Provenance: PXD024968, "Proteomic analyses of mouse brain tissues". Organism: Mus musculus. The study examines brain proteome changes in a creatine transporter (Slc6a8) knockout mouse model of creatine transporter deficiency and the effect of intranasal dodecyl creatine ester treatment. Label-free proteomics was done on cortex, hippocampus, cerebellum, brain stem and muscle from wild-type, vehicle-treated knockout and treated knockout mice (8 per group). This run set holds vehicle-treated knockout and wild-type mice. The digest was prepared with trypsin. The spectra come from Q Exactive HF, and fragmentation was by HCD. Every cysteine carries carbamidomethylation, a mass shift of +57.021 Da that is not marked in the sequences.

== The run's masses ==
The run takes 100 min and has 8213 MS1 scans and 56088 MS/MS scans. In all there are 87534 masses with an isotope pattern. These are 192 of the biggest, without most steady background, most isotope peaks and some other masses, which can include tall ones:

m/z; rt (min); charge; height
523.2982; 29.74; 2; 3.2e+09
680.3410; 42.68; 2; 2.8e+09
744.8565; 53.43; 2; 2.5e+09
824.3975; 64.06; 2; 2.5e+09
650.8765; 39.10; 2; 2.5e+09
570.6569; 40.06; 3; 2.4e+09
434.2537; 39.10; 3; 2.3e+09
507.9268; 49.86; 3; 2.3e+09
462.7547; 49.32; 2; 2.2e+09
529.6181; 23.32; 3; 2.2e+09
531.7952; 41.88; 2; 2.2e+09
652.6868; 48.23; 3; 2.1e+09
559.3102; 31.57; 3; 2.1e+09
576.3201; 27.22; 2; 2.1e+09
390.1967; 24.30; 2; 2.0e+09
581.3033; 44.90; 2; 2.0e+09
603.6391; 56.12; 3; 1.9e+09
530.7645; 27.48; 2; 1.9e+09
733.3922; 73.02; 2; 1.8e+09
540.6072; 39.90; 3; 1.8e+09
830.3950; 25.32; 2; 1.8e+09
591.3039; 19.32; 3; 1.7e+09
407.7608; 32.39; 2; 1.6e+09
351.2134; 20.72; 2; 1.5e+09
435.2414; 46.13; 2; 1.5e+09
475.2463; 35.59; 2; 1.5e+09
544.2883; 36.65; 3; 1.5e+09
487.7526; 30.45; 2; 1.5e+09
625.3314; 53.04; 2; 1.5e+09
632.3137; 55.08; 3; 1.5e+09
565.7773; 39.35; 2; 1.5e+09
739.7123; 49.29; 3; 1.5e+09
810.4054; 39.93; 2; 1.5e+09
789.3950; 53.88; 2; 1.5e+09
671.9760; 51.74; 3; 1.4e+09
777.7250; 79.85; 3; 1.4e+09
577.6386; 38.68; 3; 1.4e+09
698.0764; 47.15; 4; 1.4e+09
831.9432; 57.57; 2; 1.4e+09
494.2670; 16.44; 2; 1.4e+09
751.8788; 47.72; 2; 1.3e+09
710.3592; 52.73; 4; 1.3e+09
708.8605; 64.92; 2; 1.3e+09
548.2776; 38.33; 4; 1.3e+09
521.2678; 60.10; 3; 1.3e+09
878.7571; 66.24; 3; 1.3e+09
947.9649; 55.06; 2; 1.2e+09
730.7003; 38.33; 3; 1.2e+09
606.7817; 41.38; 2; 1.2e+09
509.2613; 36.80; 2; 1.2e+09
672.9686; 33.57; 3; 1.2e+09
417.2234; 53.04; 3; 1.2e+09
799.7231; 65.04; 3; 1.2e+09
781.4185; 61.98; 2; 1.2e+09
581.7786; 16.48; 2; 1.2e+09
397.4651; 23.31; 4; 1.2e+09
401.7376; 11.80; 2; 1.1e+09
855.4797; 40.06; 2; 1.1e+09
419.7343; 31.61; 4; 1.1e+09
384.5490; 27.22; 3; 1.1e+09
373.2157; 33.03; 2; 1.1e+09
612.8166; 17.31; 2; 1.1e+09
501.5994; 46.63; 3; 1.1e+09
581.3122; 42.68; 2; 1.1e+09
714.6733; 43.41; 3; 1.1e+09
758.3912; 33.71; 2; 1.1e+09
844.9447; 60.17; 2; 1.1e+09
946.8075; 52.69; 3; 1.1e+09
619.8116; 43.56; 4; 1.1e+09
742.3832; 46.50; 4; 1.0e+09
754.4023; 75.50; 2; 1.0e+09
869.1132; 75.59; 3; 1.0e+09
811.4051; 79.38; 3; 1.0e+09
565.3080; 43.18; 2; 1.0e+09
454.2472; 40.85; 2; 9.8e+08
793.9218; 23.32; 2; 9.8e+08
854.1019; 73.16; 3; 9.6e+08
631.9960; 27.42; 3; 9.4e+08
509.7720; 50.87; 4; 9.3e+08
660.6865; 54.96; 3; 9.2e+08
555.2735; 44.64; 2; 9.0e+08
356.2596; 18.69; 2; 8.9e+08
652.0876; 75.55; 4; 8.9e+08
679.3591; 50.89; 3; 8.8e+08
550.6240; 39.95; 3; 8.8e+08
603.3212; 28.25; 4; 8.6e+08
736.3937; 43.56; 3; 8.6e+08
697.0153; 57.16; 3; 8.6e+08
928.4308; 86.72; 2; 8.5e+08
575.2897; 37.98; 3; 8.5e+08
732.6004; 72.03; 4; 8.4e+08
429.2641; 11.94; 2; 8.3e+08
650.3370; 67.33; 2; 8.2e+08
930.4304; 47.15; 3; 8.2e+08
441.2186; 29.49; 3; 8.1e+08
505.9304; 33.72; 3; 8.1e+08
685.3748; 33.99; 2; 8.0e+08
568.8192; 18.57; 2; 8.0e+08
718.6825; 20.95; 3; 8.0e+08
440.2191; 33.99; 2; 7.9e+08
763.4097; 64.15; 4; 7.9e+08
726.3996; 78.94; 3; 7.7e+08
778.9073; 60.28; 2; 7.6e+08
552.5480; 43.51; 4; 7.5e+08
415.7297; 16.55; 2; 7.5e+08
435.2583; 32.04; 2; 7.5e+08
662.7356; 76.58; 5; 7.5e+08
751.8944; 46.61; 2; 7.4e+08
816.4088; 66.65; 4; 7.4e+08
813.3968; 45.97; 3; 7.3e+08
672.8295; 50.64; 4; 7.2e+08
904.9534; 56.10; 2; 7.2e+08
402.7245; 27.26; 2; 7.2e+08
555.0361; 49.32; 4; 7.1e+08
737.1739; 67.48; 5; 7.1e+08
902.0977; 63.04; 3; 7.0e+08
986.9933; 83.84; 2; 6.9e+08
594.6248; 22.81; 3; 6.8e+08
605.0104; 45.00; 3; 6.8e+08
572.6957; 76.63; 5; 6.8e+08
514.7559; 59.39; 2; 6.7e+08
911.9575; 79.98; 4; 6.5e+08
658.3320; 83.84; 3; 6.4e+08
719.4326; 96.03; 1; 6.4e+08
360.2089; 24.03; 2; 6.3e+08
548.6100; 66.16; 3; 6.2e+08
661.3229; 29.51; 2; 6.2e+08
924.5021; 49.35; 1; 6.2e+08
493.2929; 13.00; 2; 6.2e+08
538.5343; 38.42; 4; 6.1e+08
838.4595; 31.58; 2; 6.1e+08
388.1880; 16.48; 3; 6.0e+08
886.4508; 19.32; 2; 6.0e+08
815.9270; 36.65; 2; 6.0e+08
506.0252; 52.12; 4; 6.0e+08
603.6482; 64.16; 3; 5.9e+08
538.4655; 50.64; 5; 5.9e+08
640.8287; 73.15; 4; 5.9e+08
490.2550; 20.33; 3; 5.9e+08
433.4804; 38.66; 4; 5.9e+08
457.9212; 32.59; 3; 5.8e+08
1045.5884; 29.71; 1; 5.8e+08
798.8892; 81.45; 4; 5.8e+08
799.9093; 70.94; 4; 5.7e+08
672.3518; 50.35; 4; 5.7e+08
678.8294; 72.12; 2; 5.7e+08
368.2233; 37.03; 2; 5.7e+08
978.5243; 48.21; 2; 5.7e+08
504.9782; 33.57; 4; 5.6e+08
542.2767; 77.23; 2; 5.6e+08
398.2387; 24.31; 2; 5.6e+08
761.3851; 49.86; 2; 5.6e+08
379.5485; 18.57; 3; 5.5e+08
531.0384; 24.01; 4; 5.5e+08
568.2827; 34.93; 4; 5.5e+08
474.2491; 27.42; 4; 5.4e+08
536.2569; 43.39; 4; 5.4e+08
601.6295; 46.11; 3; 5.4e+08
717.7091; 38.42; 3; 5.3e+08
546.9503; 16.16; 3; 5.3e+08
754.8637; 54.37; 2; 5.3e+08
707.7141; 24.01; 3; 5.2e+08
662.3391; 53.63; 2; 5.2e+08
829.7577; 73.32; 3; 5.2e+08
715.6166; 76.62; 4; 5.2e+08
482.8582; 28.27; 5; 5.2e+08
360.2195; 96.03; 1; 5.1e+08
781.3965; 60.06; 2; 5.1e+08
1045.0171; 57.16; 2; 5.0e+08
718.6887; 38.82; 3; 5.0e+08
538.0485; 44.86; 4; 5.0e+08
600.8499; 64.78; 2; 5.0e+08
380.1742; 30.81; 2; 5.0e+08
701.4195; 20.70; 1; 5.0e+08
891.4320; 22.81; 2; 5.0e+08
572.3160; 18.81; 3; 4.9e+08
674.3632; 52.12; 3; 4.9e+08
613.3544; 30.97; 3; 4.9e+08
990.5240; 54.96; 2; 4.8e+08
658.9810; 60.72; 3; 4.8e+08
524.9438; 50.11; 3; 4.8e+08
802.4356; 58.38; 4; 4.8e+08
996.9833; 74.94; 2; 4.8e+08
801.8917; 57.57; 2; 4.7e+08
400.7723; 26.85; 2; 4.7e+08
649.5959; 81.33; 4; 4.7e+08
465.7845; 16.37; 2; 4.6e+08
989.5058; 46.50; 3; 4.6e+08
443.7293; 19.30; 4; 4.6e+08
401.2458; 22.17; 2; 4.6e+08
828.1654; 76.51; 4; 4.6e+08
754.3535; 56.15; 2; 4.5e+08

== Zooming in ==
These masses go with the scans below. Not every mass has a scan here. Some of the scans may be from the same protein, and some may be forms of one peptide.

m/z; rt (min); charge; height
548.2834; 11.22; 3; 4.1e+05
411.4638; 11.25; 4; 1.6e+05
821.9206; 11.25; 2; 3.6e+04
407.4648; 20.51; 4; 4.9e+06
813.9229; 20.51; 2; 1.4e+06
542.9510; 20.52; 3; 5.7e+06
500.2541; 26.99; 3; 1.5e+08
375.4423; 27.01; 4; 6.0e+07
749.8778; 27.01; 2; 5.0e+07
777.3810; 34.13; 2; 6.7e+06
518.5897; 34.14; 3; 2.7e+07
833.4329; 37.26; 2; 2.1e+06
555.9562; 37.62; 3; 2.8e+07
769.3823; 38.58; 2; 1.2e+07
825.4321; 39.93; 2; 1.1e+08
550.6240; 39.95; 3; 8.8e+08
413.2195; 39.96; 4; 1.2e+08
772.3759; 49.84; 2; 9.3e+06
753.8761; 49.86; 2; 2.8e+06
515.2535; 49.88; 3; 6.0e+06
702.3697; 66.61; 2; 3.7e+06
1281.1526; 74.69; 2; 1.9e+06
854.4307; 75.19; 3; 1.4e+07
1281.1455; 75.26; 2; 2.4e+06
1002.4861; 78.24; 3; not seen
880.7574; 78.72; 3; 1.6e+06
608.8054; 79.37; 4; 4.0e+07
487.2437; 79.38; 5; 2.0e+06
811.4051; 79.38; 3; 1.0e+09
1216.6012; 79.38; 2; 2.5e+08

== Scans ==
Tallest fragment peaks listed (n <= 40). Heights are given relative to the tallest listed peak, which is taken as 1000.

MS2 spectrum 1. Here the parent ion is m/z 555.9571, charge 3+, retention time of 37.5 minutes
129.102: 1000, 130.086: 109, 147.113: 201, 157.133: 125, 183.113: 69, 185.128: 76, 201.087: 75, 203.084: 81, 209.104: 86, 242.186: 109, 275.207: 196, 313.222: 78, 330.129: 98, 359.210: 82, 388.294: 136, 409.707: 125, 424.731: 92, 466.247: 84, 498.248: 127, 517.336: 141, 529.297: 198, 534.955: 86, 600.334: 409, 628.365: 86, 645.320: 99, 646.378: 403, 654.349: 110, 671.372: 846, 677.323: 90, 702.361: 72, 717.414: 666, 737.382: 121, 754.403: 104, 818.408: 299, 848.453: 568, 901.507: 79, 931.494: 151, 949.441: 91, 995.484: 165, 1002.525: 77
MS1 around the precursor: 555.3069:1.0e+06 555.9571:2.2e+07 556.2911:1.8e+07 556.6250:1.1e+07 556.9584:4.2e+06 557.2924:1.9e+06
Candidate sequences:
#1 KAITDAAM(ox)MAEELKK: 0.99
Protein: Myosin-4 (Myh4, Q5SX39) (or a close relative)
Fragment assignments:
* 147.113 = y1
* 275.207 = y2
* 388.294 = y3
* 517.336 = y4
* 646.378 = y5
* 717.414 = y6
* 359.210 = y6 2+
* 848.453 = y7
* 424.731 = y7 2+
* 995.484 = y8
* 498.248 = y8 2+
* 677.323 = y12 2+
* 313.222 = b3
* 529.297 = b5
* 600.334 = b6
* 671.372 = b7
* 818.408 = b8
* 409.707 = b8 2+
* 949.441 = b9
* 129.102 = y1-H2O
* 130.086 = y1-NH3
* 628.365 = y5-H2O
* 931.494 = y8-CH4SO
* 466.247 = y8-CH4SO 2+
* 1002.525 = y9-CH4SO
* 645.320 = y12-CH4SO 2+
* 183.113 = b2-NH3
* 654.349 = b7-NH3
* 157.133 = internal-AI-CO
* 185.128 = internal-AI
* 201.087 = internal-AE
* 203.084 = internal-MA
* 242.186 = internal-LK
* 330.129 = internal-AEE

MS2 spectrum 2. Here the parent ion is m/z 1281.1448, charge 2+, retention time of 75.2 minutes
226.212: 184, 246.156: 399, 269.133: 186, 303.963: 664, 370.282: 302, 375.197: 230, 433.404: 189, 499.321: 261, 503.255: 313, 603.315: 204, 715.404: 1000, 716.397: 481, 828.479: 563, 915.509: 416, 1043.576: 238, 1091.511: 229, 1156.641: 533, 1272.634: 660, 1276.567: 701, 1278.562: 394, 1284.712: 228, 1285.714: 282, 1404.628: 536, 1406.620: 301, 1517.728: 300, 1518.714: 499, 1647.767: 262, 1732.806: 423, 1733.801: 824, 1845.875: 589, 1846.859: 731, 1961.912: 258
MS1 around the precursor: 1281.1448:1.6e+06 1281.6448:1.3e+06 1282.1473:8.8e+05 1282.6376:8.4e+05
Candidate sequences:
#1 KKLETDISQIQGEMEDIVQEAR with an M+1 precursor: 0.70
#2 KKLETDISQIQGEMEDIVQ(deam)EAR: 0.15
Protein: Myosin-4 (Myh4, Q5SX39) (or a close relative), if the peptide is right
Fragment assignments, taking the likeliest candidate:
* 246.156 = y2
* 375.197 = y3
* 503.255 = y4
* 1276.567 = y11
* 1404.628 = y12
* 1517.728 = y13
* 1732.806 = y15
* 370.282 = b3
* 499.321 = b4
* 715.404 = b6
* 828.479 = b7
* 915.509 = b8
* 1043.576 = b9
* 1156.641 = b10
* 1284.712 = b11
* 1845.875 = b16
* 1285.714 = b11 M+1
* 1733.801 = y15 M+1

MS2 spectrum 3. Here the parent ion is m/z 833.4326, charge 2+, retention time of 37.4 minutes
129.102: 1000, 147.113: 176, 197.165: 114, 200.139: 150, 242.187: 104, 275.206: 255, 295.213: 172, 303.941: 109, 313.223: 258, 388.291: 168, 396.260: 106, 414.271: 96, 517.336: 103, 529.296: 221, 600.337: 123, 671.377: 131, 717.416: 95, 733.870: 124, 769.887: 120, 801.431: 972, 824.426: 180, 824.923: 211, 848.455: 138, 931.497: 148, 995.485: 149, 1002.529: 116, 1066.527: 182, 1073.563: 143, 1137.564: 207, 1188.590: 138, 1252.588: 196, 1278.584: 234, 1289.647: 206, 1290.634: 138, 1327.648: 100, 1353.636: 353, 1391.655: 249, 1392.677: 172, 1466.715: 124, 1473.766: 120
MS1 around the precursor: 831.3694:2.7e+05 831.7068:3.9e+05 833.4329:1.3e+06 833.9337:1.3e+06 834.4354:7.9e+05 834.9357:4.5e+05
Same neutral mass as scan 1, in a different charge state and at about the same time. Shared peaks include that scan's b7, y1, y2, y3, y4, y6, y7 and y8.
Candidate sequences:
#1 KAITDAAM(ox)MAEELKK: 0.90
#2 KAITDAAMM(ox)AEELKK: 0.10
Same sequence; the site is what is uncertain.
Protein: Myosin-4 (Myh4, Q5SX39) (or a close relative)
Fragment assignments, taking the likeliest candidate:
* 147.113 = y1
* 275.206 = y2
* 388.291 = y3
* 517.336 = y4
* 717.416 = y6
* 848.455 = y7
* 995.485 = y8
* 1066.527 = y9
* 1137.564 = y10
* 1252.588 = y11
* 1353.636 = y12
* 1466.715 = y13
* 733.870 = y13 2+
* 200.139 = b2
* 313.223 = b3
* 414.271 = b4
* 529.296 = b5
* 600.337 = b6
* 671.377 = b7
* 1278.584 = b12
* 1391.655 = b13
* 129.102 = y1-H2O
* 931.497 = y8-CH4SO
* 1002.529 = y9-CH4SO
* 1073.563 = y10-CH4SO
* 1188.590 = y11-CH4SO
* 1289.647 = y12-CH4SO
* 1473.766 = y14-CH4SO
* 295.213 = b3-H2O
* 396.260 = b4-H2O
* 1327.648 = b13-CH4SO
* 801.431 = p-CH4SO 2+
* 824.426 = p-H2O 2+
* 824.923 = p-NH3 2+
* 242.187 = internal-LK

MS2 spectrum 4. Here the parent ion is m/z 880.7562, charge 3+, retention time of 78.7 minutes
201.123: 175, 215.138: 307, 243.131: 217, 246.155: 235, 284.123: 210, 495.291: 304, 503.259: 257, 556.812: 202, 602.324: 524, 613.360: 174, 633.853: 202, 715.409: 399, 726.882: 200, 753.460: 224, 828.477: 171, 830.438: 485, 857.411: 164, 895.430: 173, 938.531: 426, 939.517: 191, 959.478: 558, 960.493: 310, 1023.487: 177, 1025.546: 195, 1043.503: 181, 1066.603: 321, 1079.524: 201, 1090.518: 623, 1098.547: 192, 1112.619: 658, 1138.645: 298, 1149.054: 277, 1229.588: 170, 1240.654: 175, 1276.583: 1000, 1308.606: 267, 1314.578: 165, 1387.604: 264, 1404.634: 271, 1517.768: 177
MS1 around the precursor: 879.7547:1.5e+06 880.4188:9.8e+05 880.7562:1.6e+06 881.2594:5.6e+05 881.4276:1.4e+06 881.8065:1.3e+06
Candidate sequences:
#1 KKLETDIS(ph)QIQGEMEDIVQEAR: 0.90
Protein: Myosin-4 (Myh4, Q5SX39) (or a close relative)
Fragment assignments:
* 246.155 = y2
* 503.259 = y4
* 602.324 = y5
* 830.438 = y7
* 959.478 = y8
* 1090.518 = y9
* 1276.583 = y11
* 1404.634 = y12
* 828.477 = b7
* 1387.604 = y12-NH3
* 1138.645 = b10-H3PO4
* 633.853 = b11-H3PO4 2+
* 726.882 = b13-H3PO4 2+
* 1149.054 = b20-H3PO4 2+

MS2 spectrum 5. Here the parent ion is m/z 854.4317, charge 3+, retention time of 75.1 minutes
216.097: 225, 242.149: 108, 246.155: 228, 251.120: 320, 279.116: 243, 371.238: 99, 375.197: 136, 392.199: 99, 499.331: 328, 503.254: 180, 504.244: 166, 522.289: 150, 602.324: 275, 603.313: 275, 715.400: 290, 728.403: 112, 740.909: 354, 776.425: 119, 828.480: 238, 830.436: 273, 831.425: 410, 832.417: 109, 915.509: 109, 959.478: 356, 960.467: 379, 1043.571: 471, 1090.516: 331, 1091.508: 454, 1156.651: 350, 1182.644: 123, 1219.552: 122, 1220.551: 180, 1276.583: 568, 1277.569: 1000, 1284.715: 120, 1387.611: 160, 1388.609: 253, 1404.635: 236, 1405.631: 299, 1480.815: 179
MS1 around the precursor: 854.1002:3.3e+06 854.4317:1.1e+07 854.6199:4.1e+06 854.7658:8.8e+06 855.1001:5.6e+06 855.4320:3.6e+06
Candidate sequences:
#1 KKLETDISQIQGEMEDIVQ(deam)EAR: 0.95
Protein: Myosin-4 (Myh4, Q5SX39) (or a close relative)
Fragment assignments:
* 246.155 = y2
* 375.197 = y3
* 504.244 = y4
* 603.313 = y5
* 831.425 = y7
* 960.467 = y8
* 1091.508 = y9
* 1220.551 = y10
* 1277.569 = y11
* 1405.631 = y12
* 499.331 = b4
* 715.400 = b6
* 828.480 = b7
* 915.509 = b8
* 1043.571 = b9
* 522.289 = b9 2+
* 1156.651 = b10
* 1284.715 = b11
* 1387.611 = y12-H2O
* 1388.609 = y12-NH3
* 216.097 = internal-SQ
* 242.149 = internal-QI

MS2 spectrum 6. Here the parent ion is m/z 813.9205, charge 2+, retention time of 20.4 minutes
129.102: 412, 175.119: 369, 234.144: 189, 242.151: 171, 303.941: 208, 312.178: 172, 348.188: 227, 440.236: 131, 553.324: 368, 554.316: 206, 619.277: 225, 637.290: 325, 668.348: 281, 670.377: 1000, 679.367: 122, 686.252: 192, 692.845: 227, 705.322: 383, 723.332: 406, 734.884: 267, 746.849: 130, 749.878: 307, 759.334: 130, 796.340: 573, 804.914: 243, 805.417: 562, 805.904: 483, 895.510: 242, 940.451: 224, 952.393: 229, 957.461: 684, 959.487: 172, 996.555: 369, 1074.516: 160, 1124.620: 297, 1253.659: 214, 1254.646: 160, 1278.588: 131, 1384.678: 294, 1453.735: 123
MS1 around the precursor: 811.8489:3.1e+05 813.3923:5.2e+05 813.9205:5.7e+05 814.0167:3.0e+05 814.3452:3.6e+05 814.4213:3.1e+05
Candidate sequences:
#1 KNMEQTVKDLQHR: 0.99
Protein: Myosin-4 (Myh4, Q5SX39) (or a close relative)
Fragment assignments:
* 175.119 = y1
* 312.178 = y2
* 440.236 = y3
* 553.324 = y4
* 668.348 = y5
* 895.510 = y7
* 996.555 = y8
* 1124.620 = y9
* 1253.659 = y10
* 1384.678 = y11
* 692.845 = y11 2+
* 749.878 = y12 2+
* 959.487 = b8
* 1074.516 = b9
* 804.914 = p-H2O 2+
* 805.417 = p-NH3 2+

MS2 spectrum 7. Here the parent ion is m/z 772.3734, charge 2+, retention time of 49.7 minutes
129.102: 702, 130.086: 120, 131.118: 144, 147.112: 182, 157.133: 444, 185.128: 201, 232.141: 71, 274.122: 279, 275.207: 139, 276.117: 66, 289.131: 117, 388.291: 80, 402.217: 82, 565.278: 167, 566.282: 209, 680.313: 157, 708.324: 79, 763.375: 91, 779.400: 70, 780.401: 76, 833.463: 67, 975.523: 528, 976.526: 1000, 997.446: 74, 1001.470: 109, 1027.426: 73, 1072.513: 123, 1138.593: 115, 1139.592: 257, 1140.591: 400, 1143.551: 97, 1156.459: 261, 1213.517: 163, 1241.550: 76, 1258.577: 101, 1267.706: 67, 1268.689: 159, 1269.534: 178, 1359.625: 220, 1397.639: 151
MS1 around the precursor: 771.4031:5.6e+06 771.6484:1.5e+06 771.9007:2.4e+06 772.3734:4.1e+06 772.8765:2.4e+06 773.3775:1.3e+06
Compared with scan 1, this peptide measures about 122.12 Da lighter. The peaks in common include that scan's y1, y2 and y3.
Candidate sequences:
#1 AITDAAMMAEELKK and a sodium ion in place of a proton (+21.982 Da), position not fixed by the fragments: 0.90
Protein: Myosin-4 (Myh4, Q5SX39) (or a close relative)
Fragment assignments:
* 147.112 = y1
* 275.207 = y2
* 388.291 = y3
* 1001.470 = y8
* 1072.513 = y9
* 1143.551 = y10
* 1258.577 = y11
* 1359.625 = y12
* 680.313 = y12 2+
* 185.128 = b2
* 1027.426 = b10
* 1156.459 = b11
* 1269.534 = b12
* 1397.639 = b13
* 129.102 = y1-H2O
* 130.086 = y1-NH3
* 1241.550 = y11-NH3
* 157.133 = a2
* 763.375 = p-H2O 2+
* 274.122 = internal-AAM

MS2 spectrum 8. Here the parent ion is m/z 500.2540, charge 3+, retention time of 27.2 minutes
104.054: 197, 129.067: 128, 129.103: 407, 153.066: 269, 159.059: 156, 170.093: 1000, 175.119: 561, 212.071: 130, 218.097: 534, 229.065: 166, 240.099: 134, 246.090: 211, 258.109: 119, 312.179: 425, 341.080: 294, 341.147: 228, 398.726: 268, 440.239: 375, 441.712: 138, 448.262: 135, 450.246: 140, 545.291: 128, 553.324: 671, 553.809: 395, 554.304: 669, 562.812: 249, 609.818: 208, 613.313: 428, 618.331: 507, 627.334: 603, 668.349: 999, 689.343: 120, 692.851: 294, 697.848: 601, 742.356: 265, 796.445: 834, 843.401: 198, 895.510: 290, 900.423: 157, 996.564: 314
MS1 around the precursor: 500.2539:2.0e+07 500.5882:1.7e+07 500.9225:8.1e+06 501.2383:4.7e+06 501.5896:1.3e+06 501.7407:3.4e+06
Against scan 6, this peptide measures about 128.09 Da lighter. The peaks in common include that scan's y1, y2, y3, y4, y5, y7, y8 and y11 2+.
Candidate sequences:
#1 NMEQTVKDLQHR: 0.99
Protein: Myosin-4 (Myh4, Q5SX39) (or a close relative)
Fragment assignments:
* 175.119 = y1
* 312.179 = y2
* 440.239 = y3
* 553.324 = y4
* 668.349 = y5
* 796.445 = y6
* 398.726 = y6 2+
* 895.510 = y7
* 448.262 = y7 2+
* 996.564 = y8
* 562.812 = y9 2+
* 627.334 = y10 2+
* 692.851 = y11 2+
* 246.090 = b2
* 553.809 = y9-H2O 2+
* 554.304 = y9-NH3 2+
* 618.331 = y10-H2O 2+
* 229.065 = b2-NH3
* 218.097 = a2
* 240.099 = internal-EQ-H2O
* 258.109 = internal-EQ
* 104.054 = imm(M)

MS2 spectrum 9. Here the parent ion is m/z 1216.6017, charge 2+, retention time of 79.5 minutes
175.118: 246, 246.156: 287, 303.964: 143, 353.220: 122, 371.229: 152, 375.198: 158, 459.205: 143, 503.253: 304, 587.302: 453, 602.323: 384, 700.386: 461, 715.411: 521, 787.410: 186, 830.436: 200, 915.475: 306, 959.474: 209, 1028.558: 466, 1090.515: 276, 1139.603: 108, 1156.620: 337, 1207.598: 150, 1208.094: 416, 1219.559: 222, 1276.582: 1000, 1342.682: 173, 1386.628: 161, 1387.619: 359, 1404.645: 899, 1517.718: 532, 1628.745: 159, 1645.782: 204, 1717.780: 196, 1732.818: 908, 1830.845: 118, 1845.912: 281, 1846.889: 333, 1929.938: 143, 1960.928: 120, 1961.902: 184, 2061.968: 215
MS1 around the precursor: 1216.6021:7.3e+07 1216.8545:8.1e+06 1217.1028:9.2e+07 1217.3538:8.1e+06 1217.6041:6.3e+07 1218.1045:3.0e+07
Against scan 4, this peptide measures about 208.06 Da lighter. Shared peaks include that scan's y2, y4, y5, y7, y8, y9, y11 and y12.
Candidate sequences:
#1 KLETDISQIQGEMEDIVQEAR: 0.99
Protein: Myosin-4 (Myh4, Q5SX39) (or a close relative)
Fragment assignments:
* 175.118 = y1
* 246.156 = y2
* 375.198 = y3
* 503.253 = y4
* 602.323 = y5
* 715.411 = y6
* 830.436 = y7
* 959.474 = y8
* 1090.515 = y9
* 1219.559 = y10
* 1276.582 = y11
* 1404.645 = y12
* 1517.718 = y13
* 1645.782 = y14
* 1732.818 = y15
* 1845.912 = y16
* 1960.928 = y17
* 2061.968 = y18
* 371.229 = b3
* 587.302 = b5
* 700.386 = b6
* 787.410 = b7
* 915.475 = b8
* 1028.558 = b9
* 1156.620 = b10
* 1342.682 = b12
* 1717.780 = b15
* 1929.938 = b17
* 1386.628 = y12-H2O
* 1387.619 = y12-NH3
* 1628.745 = y14-NH3
* 353.220 = b3-H2O
* 1139.603 = b10-NH3
* 1207.598 = p-H2O 2+
* 1208.094 = p-NH3 2+
* 459.205 = internal-LETD

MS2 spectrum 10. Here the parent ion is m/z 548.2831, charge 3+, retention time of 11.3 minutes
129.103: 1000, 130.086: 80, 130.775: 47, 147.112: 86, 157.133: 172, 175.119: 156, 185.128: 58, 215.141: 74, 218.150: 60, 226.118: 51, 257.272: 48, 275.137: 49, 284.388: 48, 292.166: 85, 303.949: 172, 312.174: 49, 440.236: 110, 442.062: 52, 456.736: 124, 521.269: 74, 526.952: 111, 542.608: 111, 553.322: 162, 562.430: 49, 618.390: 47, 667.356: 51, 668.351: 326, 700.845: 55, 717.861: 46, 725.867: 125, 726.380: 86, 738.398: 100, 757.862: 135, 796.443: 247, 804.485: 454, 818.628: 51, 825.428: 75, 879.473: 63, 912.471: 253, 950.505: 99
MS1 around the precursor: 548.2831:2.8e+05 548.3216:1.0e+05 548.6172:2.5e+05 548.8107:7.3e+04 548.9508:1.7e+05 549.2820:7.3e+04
Against scan 6, this peptide measures about 16.00 Da heavier. The peaks in common include scan 6's y1, y2, y3, y4 and y5. Moved by the same mass, divided by the ion's charge: scan 6's y11 2+ to 700.845, y12 2+ to 757.862.
Candidate sequences:
#1 KNM(ox)EQTVKDLQHR: 0.99
Protein: Myosin-4 (Myh4, Q5SX39) (or a close relative)
Fragment assignments:
* 175.119 = y1
* 312.174 = y2
* 440.236 = y3
* 553.322 = y4
* 668.351 = y5
* 796.443 = y6
* 700.845 = y11 2+
* 757.862 = y12 2+
* 226.118 = b2-NH3
* 725.867 = b12-H2O 2+
* 526.952 = p-CH4SO 3+
* 542.608 = p-NH3 3+

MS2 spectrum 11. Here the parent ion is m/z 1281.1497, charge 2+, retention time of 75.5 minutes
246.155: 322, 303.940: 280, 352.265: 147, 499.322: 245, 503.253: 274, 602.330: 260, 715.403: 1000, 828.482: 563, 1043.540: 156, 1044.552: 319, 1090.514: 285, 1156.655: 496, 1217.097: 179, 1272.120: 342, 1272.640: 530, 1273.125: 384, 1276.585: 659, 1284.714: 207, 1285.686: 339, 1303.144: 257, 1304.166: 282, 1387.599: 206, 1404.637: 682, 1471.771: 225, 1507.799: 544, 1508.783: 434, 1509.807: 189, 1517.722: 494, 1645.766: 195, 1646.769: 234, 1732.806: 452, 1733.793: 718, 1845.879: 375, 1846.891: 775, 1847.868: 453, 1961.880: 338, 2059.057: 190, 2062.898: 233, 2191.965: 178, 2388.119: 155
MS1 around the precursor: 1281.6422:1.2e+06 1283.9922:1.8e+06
Candidate sequences:
#1 KKLETDISQIQGEMEDIVQEAR with an M+1 precursor: 0.50
#2 KKLETDISQ(deam)IQGEMEDIVQEAR: 0.40
Either deamidation, or the instrument picked a heavier isotope.
Protein: Myosin-4 (Myh4, Q5SX39) (or a close relative)
Fragment assignments, taking the likeliest candidate:
* 246.155 = y2
* 503.253 = y4
* 602.330 = y5
* 1090.514 = y9
* 1276.585 = y11
* 1404.637 = y12
* 1517.722 = y13
* 1645.766 = y14
* 1732.806 = y15
* 499.322 = b4
* 715.403 = b6
* 828.482 = b7
* 1156.655 = b10
* 1284.714 = b11
* 1845.879 = b16
* 1387.599 = y12-NH3
* 352.265 = b3-H2O
* 1272.120 = p-NH3 2+
* 1646.769 = y14 M+1
* 1846.891 = b16 M+1

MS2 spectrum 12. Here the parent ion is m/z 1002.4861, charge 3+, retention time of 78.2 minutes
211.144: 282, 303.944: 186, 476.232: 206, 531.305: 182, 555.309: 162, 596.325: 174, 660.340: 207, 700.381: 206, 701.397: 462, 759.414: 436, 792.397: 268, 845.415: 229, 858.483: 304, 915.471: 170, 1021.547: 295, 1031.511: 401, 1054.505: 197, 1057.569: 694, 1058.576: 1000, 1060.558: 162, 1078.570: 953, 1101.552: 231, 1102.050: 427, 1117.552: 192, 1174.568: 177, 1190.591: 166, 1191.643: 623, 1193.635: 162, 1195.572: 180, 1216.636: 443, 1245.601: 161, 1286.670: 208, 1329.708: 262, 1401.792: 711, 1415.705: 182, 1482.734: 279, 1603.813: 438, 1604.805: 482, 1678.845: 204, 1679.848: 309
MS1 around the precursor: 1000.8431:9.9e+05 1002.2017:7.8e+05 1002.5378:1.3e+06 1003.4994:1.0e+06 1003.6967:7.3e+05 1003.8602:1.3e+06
Candidate sequences:
#1 KLETDISQIQGEMEDIVQEARN(deam)AEEK with an M+1 precursor: 0.45
#2 KLETDISQIQGEMEDIVQEARNAEEK with an M+2 precursor: 0.05
Either deamidation, or the instrument picked a heavier isotope.
Protein: Myosin-4 (Myh4, Q5SX39) (or a close relative), if the peptide is right
Fragment assignments, taking the likeliest candidate:
* 476.232 = y4
* 1174.568 = y10
* 700.381 = b6
* 915.471 = b8

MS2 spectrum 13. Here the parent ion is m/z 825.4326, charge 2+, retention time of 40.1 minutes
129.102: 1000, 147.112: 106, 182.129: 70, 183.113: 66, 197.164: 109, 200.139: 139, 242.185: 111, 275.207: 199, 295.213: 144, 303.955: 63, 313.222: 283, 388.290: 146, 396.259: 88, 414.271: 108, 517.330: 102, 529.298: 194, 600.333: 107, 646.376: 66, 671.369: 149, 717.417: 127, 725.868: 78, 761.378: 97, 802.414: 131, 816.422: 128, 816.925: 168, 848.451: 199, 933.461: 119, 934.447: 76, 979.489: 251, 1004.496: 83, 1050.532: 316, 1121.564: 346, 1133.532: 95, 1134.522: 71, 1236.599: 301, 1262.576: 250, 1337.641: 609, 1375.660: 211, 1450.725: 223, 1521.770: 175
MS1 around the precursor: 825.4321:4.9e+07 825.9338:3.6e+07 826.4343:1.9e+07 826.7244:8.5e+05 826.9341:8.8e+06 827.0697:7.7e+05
Against scan 1, the neutral mass is about 16.00 Da lighter. Recurring here: that scan's b7, y1, y2, y3, y4, y5, y6 and y7. Moved by the same mass: that scan's b8 to 802.414, b9 to 933.461, y8 to 979.489.
Candidate sequences:
#1 KAITDAAMMAEELKK: 0.99
Protein: Myosin-4 (Myh4, Q5SX39) (or a close relative)
Fragment assignments:
* 147.112 = y1
* 275.207 = y2
* 388.290 = y3
* 517.330 = y4
* 646.376 = y5
* 717.417 = y6
* 848.451 = y7
* 979.489 = y8
* 1050.532 = y9
* 1121.564 = y10
* 1236.599 = y11
* 1337.641 = y12
* 1450.725 = y13
* 725.868 = y13 2+
* 1521.770 = y14
* 761.378 = y14 2+
* 200.139 = b2
* 313.222 = b3
* 414.271 = b4
* 529.298 = b5
* 600.333 = b6
* 671.369 = b7
* 802.414 = b8
* 933.461 = b9
* 1004.496 = b10
* 1133.532 = b11
* 1262.576 = b12
* 1375.660 = b13
* 129.102 = y1-H2O
* 182.129 = b2-H2O
* 183.113 = b2-NH3
* 295.213 = b3-H2O
* 396.259 = b4-H2O
* 816.422 = p-H2O 2+
* 816.925 = p-NH3 2+
* 242.185 = internal-LK

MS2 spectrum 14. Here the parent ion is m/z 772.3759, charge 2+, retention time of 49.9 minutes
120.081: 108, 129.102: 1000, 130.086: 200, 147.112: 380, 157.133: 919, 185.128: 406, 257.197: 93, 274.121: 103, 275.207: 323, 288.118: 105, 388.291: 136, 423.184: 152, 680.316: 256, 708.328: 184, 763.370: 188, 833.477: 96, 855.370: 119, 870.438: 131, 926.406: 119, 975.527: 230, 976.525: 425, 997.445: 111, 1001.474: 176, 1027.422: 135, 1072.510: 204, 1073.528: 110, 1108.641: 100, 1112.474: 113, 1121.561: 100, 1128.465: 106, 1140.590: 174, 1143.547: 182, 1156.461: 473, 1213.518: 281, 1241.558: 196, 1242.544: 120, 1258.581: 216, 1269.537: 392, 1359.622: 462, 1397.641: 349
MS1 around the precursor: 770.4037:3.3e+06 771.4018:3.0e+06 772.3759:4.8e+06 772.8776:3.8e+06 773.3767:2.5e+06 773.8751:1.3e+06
The same precursor as scan 7 and at about the same time. The peaks in common include scan 7's y2, y3, y8, y9, y10, y11, y12 and y12 2+.
Candidate sequences:
#1 AITDAAMMAEELKK with a sodium ion in place of a proton (+21.982 Da); the site is not settled: 0.90
Protein: Myosin-4 (Myh4, Q5SX39) (or a close relative)
Fragment assignments:
* 147.112 = y1
* 275.207 = y2
* 388.291 = y3
* 870.438 = y7
* 1001.474 = y8
* 1072.510 = y9
* 1143.547 = y10
* 1258.581 = y11
* 1359.622 = y12
* 680.316 = y12 2+
* 185.128 = b2
* 1027.422 = b10
* 1156.461 = b11
* 1269.537 = b12
* 1397.641 = b13
* 129.102 = y1-H2O
* 130.086 = y1-NH3
* 257.197 = y2-H2O
* 1241.558 = y11-NH3
* 157.133 = a2
* 1128.465 = a11
* 763.370 = p-H2O 2+
* 274.121 = internal-AAM
* 288.118 = internal-TDA

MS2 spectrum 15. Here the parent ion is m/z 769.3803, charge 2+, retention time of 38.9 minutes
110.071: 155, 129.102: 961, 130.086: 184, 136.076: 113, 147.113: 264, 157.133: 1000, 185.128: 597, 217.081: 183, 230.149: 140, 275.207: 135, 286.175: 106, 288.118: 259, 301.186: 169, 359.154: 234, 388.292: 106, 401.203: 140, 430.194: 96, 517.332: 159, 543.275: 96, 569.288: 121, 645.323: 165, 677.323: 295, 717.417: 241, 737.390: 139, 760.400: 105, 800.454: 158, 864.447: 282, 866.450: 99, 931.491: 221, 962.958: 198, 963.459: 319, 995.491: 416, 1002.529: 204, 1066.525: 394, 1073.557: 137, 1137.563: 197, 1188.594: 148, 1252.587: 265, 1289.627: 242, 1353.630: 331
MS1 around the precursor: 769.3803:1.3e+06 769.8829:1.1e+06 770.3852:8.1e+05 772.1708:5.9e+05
Relative to scan 1, this peptide measures about 128.10 Da lighter. The peaks in common include scan 1's y1, y2, y3, y4, y6, y8 and y12 2+. Shifted by that mass: that scan's b5 to 401.203 (b4 here), b7 to 543.275 (b6 here).
Candidate sequences:
#1 AITDAAMM(ox)AEELKK: 0.98
Protein: Myosin-4 (Myh4, Q5SX39) (or a close relative)
Fragment assignments:
* 147.113 = y1
* 275.207 = y2
* 388.292 = y3
* 517.332 = y4
* 717.417 = y6
* 864.447 = y7
* 995.491 = y8
* 1066.525 = y9
* 1137.563 = y10
* 569.288 = y10 2+
* 1252.587 = y11
* 1353.630 = y12
* 677.323 = y12 2+
* 185.128 = b2
* 286.175 = b3
* 401.203 = b4
* 543.275 = b6
* 129.102 = y1-H2O
* 130.086 = y1-NH3
* 800.454 = y7-CH4SO
* 931.491 = y8-CH4SO
* 1002.529 = y9-CH4SO
* 1073.557 = y10-CH4SO
* 1188.594 = y11-CH4SO
* 645.323 = y12-CH4SO 2+
* 157.133 = a2
* 217.081 = internal-TD
* 288.118 = internal-TDA
* 359.154 = internal-TDAA

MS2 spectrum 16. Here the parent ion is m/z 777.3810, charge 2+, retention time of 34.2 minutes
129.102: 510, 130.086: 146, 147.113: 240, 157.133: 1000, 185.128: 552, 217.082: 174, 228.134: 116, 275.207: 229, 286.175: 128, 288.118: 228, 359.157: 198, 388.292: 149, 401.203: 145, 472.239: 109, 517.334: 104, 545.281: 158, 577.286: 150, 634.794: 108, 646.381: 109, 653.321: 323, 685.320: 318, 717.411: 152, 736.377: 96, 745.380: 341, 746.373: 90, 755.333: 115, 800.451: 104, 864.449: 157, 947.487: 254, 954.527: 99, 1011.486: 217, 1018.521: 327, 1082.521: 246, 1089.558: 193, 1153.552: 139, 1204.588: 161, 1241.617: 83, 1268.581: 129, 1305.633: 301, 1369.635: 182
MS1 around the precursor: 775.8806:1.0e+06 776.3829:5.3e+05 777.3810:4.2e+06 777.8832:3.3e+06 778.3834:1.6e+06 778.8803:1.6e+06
Relative to scan 15, this peptide measures about 16.00 Da heavier. The peaks in common include that scan's b3, b4, y1, y2, y3, y4, y6 and y7. Moved by the same mass, divided by the ion's charge: scan 15's y8 to 1011.486, y9 to 1082.521, y10 to 1153.552, y10 2+ to 577.286, y11 to 1268.581.
Candidate sequences:
#1 AITDAAM(ox)M(ox)AEELKK: 0.99
Protein: Myosin-4 (Myh4, Q5SX39) (or a close relative)
Fragment assignments:
* 147.113 = y1
* 275.207 = y2
* 388.292 = y3
* 517.334 = y4
* 646.381 = y5
* 717.411 = y6
* 864.449 = y7
* 1011.486 = y8
* 1082.521 = y9
* 1153.552 = y10
* 577.286 = y10 2+
* 1268.581 = y11
* 634.794 = y11 2+
* 1369.635 = y12
* 685.320 = y12 2+
* 185.128 = b2
* 286.175 = b3
* 401.203 = b4
* 472.239 = b5
* 129.102 = y1-H2O
* 130.086 = y1-NH3
* 800.451 = y7-CH4SO
* 947.487 = y8-CH4SO
* 1018.521 = y9-CH4SO
* 1089.558 = y10-CH4SO
* 545.281 = y10-CH4SO 2+
* 1204.588 = y11-CH4SO
* 1305.633 = y12-CH4SO
* 653.321 = y12-CH4SO 2+
* 157.133 = a2
* 745.380 = p-CH4SO 2+
* 217.082 = internal-TD
* 288.118 = internal-TDA
* 359.157 = internal-TDAA

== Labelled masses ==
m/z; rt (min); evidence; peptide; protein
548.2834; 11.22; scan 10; KNM(ox)EQTVKDLQHR; Myh4 (or a close relative)
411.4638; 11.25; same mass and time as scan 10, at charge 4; KNM(ox)EQTVKDLQHR; Myh4 (or a close relative)
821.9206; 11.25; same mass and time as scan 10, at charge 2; KNM(ox)EQTVKDLQHR; Myh4 (or a close relative)
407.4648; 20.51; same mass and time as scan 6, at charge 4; KNMEQTVKDLQHR; Myh4 (or a close relative)
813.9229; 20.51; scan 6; KNMEQTVKDLQHR; Myh4 (or a close relative)
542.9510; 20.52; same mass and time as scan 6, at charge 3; KNMEQTVKDLQHR; Myh4 (or a close relative)
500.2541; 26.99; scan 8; NMEQTVKDLQHR; Myh4 (or a close relative)
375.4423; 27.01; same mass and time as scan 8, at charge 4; NMEQTVKDLQHR; Myh4 (or a close relative)
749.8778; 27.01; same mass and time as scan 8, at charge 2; NMEQTVKDLQHR; Myh4 (or a close relative)
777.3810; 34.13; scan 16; AITDAAM(ox)M(ox)AEELKK; Myh4 (or a close relative)
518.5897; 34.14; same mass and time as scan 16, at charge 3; AITDAAM(ox)M(ox)AEELKK; Myh4 (or a close relative)
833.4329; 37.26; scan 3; KAITDAAM(ox)MAEELKK (site uncertain); Myh4 (or a close relative)
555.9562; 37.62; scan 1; KAITDAAM(ox)MAEELKK; Myh4 (or a close relative)
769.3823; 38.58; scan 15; AITDAAMM(ox)AEELKK; Myh4 (or a close relative)
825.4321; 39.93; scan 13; KAITDAAMMAEELKK; Myh4 (or a close relative)
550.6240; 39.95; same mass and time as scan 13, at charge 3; KAITDAAMMAEELKK; Myh4 (or a close relative)
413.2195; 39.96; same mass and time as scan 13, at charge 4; KAITDAAMMAEELKK; Myh4 (or a close relative)
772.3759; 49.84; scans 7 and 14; AITDAAMMAEELKK with a sodium ion in place of a proton (+21.982 Da); the site is not settled; Myh4 (or a close relative)
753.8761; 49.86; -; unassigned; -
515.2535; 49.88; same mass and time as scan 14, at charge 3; AITDAAMMAEELKK plus a sodium ion in place of a proton (+21.982 Da), site not determined; Myh4 (or a close relative)
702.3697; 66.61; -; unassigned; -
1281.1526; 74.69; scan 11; KKLETDISQIQGEMEDIVQEAR with an M+1 precursor (uncertain); Myh4 (or a close relative)
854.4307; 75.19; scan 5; KKLETDISQIQGEMEDIVQ(deam)EAR; Myh4 (or a close relative)
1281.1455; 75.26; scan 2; KKLETDISQIQGEMEDIVQEAR with an M+1 precursor (uncertain); Myh4 (or a close relative), if the peptide is right
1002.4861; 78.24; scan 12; KLETDISQIQGEMEDIVQEARN(deam)AEEK with an M+1 precursor (only a guess); Myh4 (or a close relative), if the peptide is right
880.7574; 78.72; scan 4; KKLETDIS(ph)QIQGEMEDIVQEAR; Myh4 (or a close relative)
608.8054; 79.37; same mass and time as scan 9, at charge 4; KLETDISQIQGEMEDIVQEAR; Myh4 (or a close relative)
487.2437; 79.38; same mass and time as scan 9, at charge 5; KLETDISQIQGEMEDIVQEAR; Myh4 (or a close relative)
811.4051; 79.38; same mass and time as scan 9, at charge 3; KLETDISQIQGEMEDIVQEAR; Myh4 (or a close relative)
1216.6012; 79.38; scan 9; KLETDISQIQGEMEDIVQEAR; Myh4 (or a close relative)

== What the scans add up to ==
- Scans 1, 3, 4, 5, 6, 7, 8, 9, 10, 11, 13, 14, 15 and 16: 6 peptides of Myosin-4 (Myh4, Q5SX39). These scans cover residues 1732-1753, 1761-1775 and 1788-1800 of its 1939 residues. Each could also come from a close relative. Scans 2 and 12 may belong here too.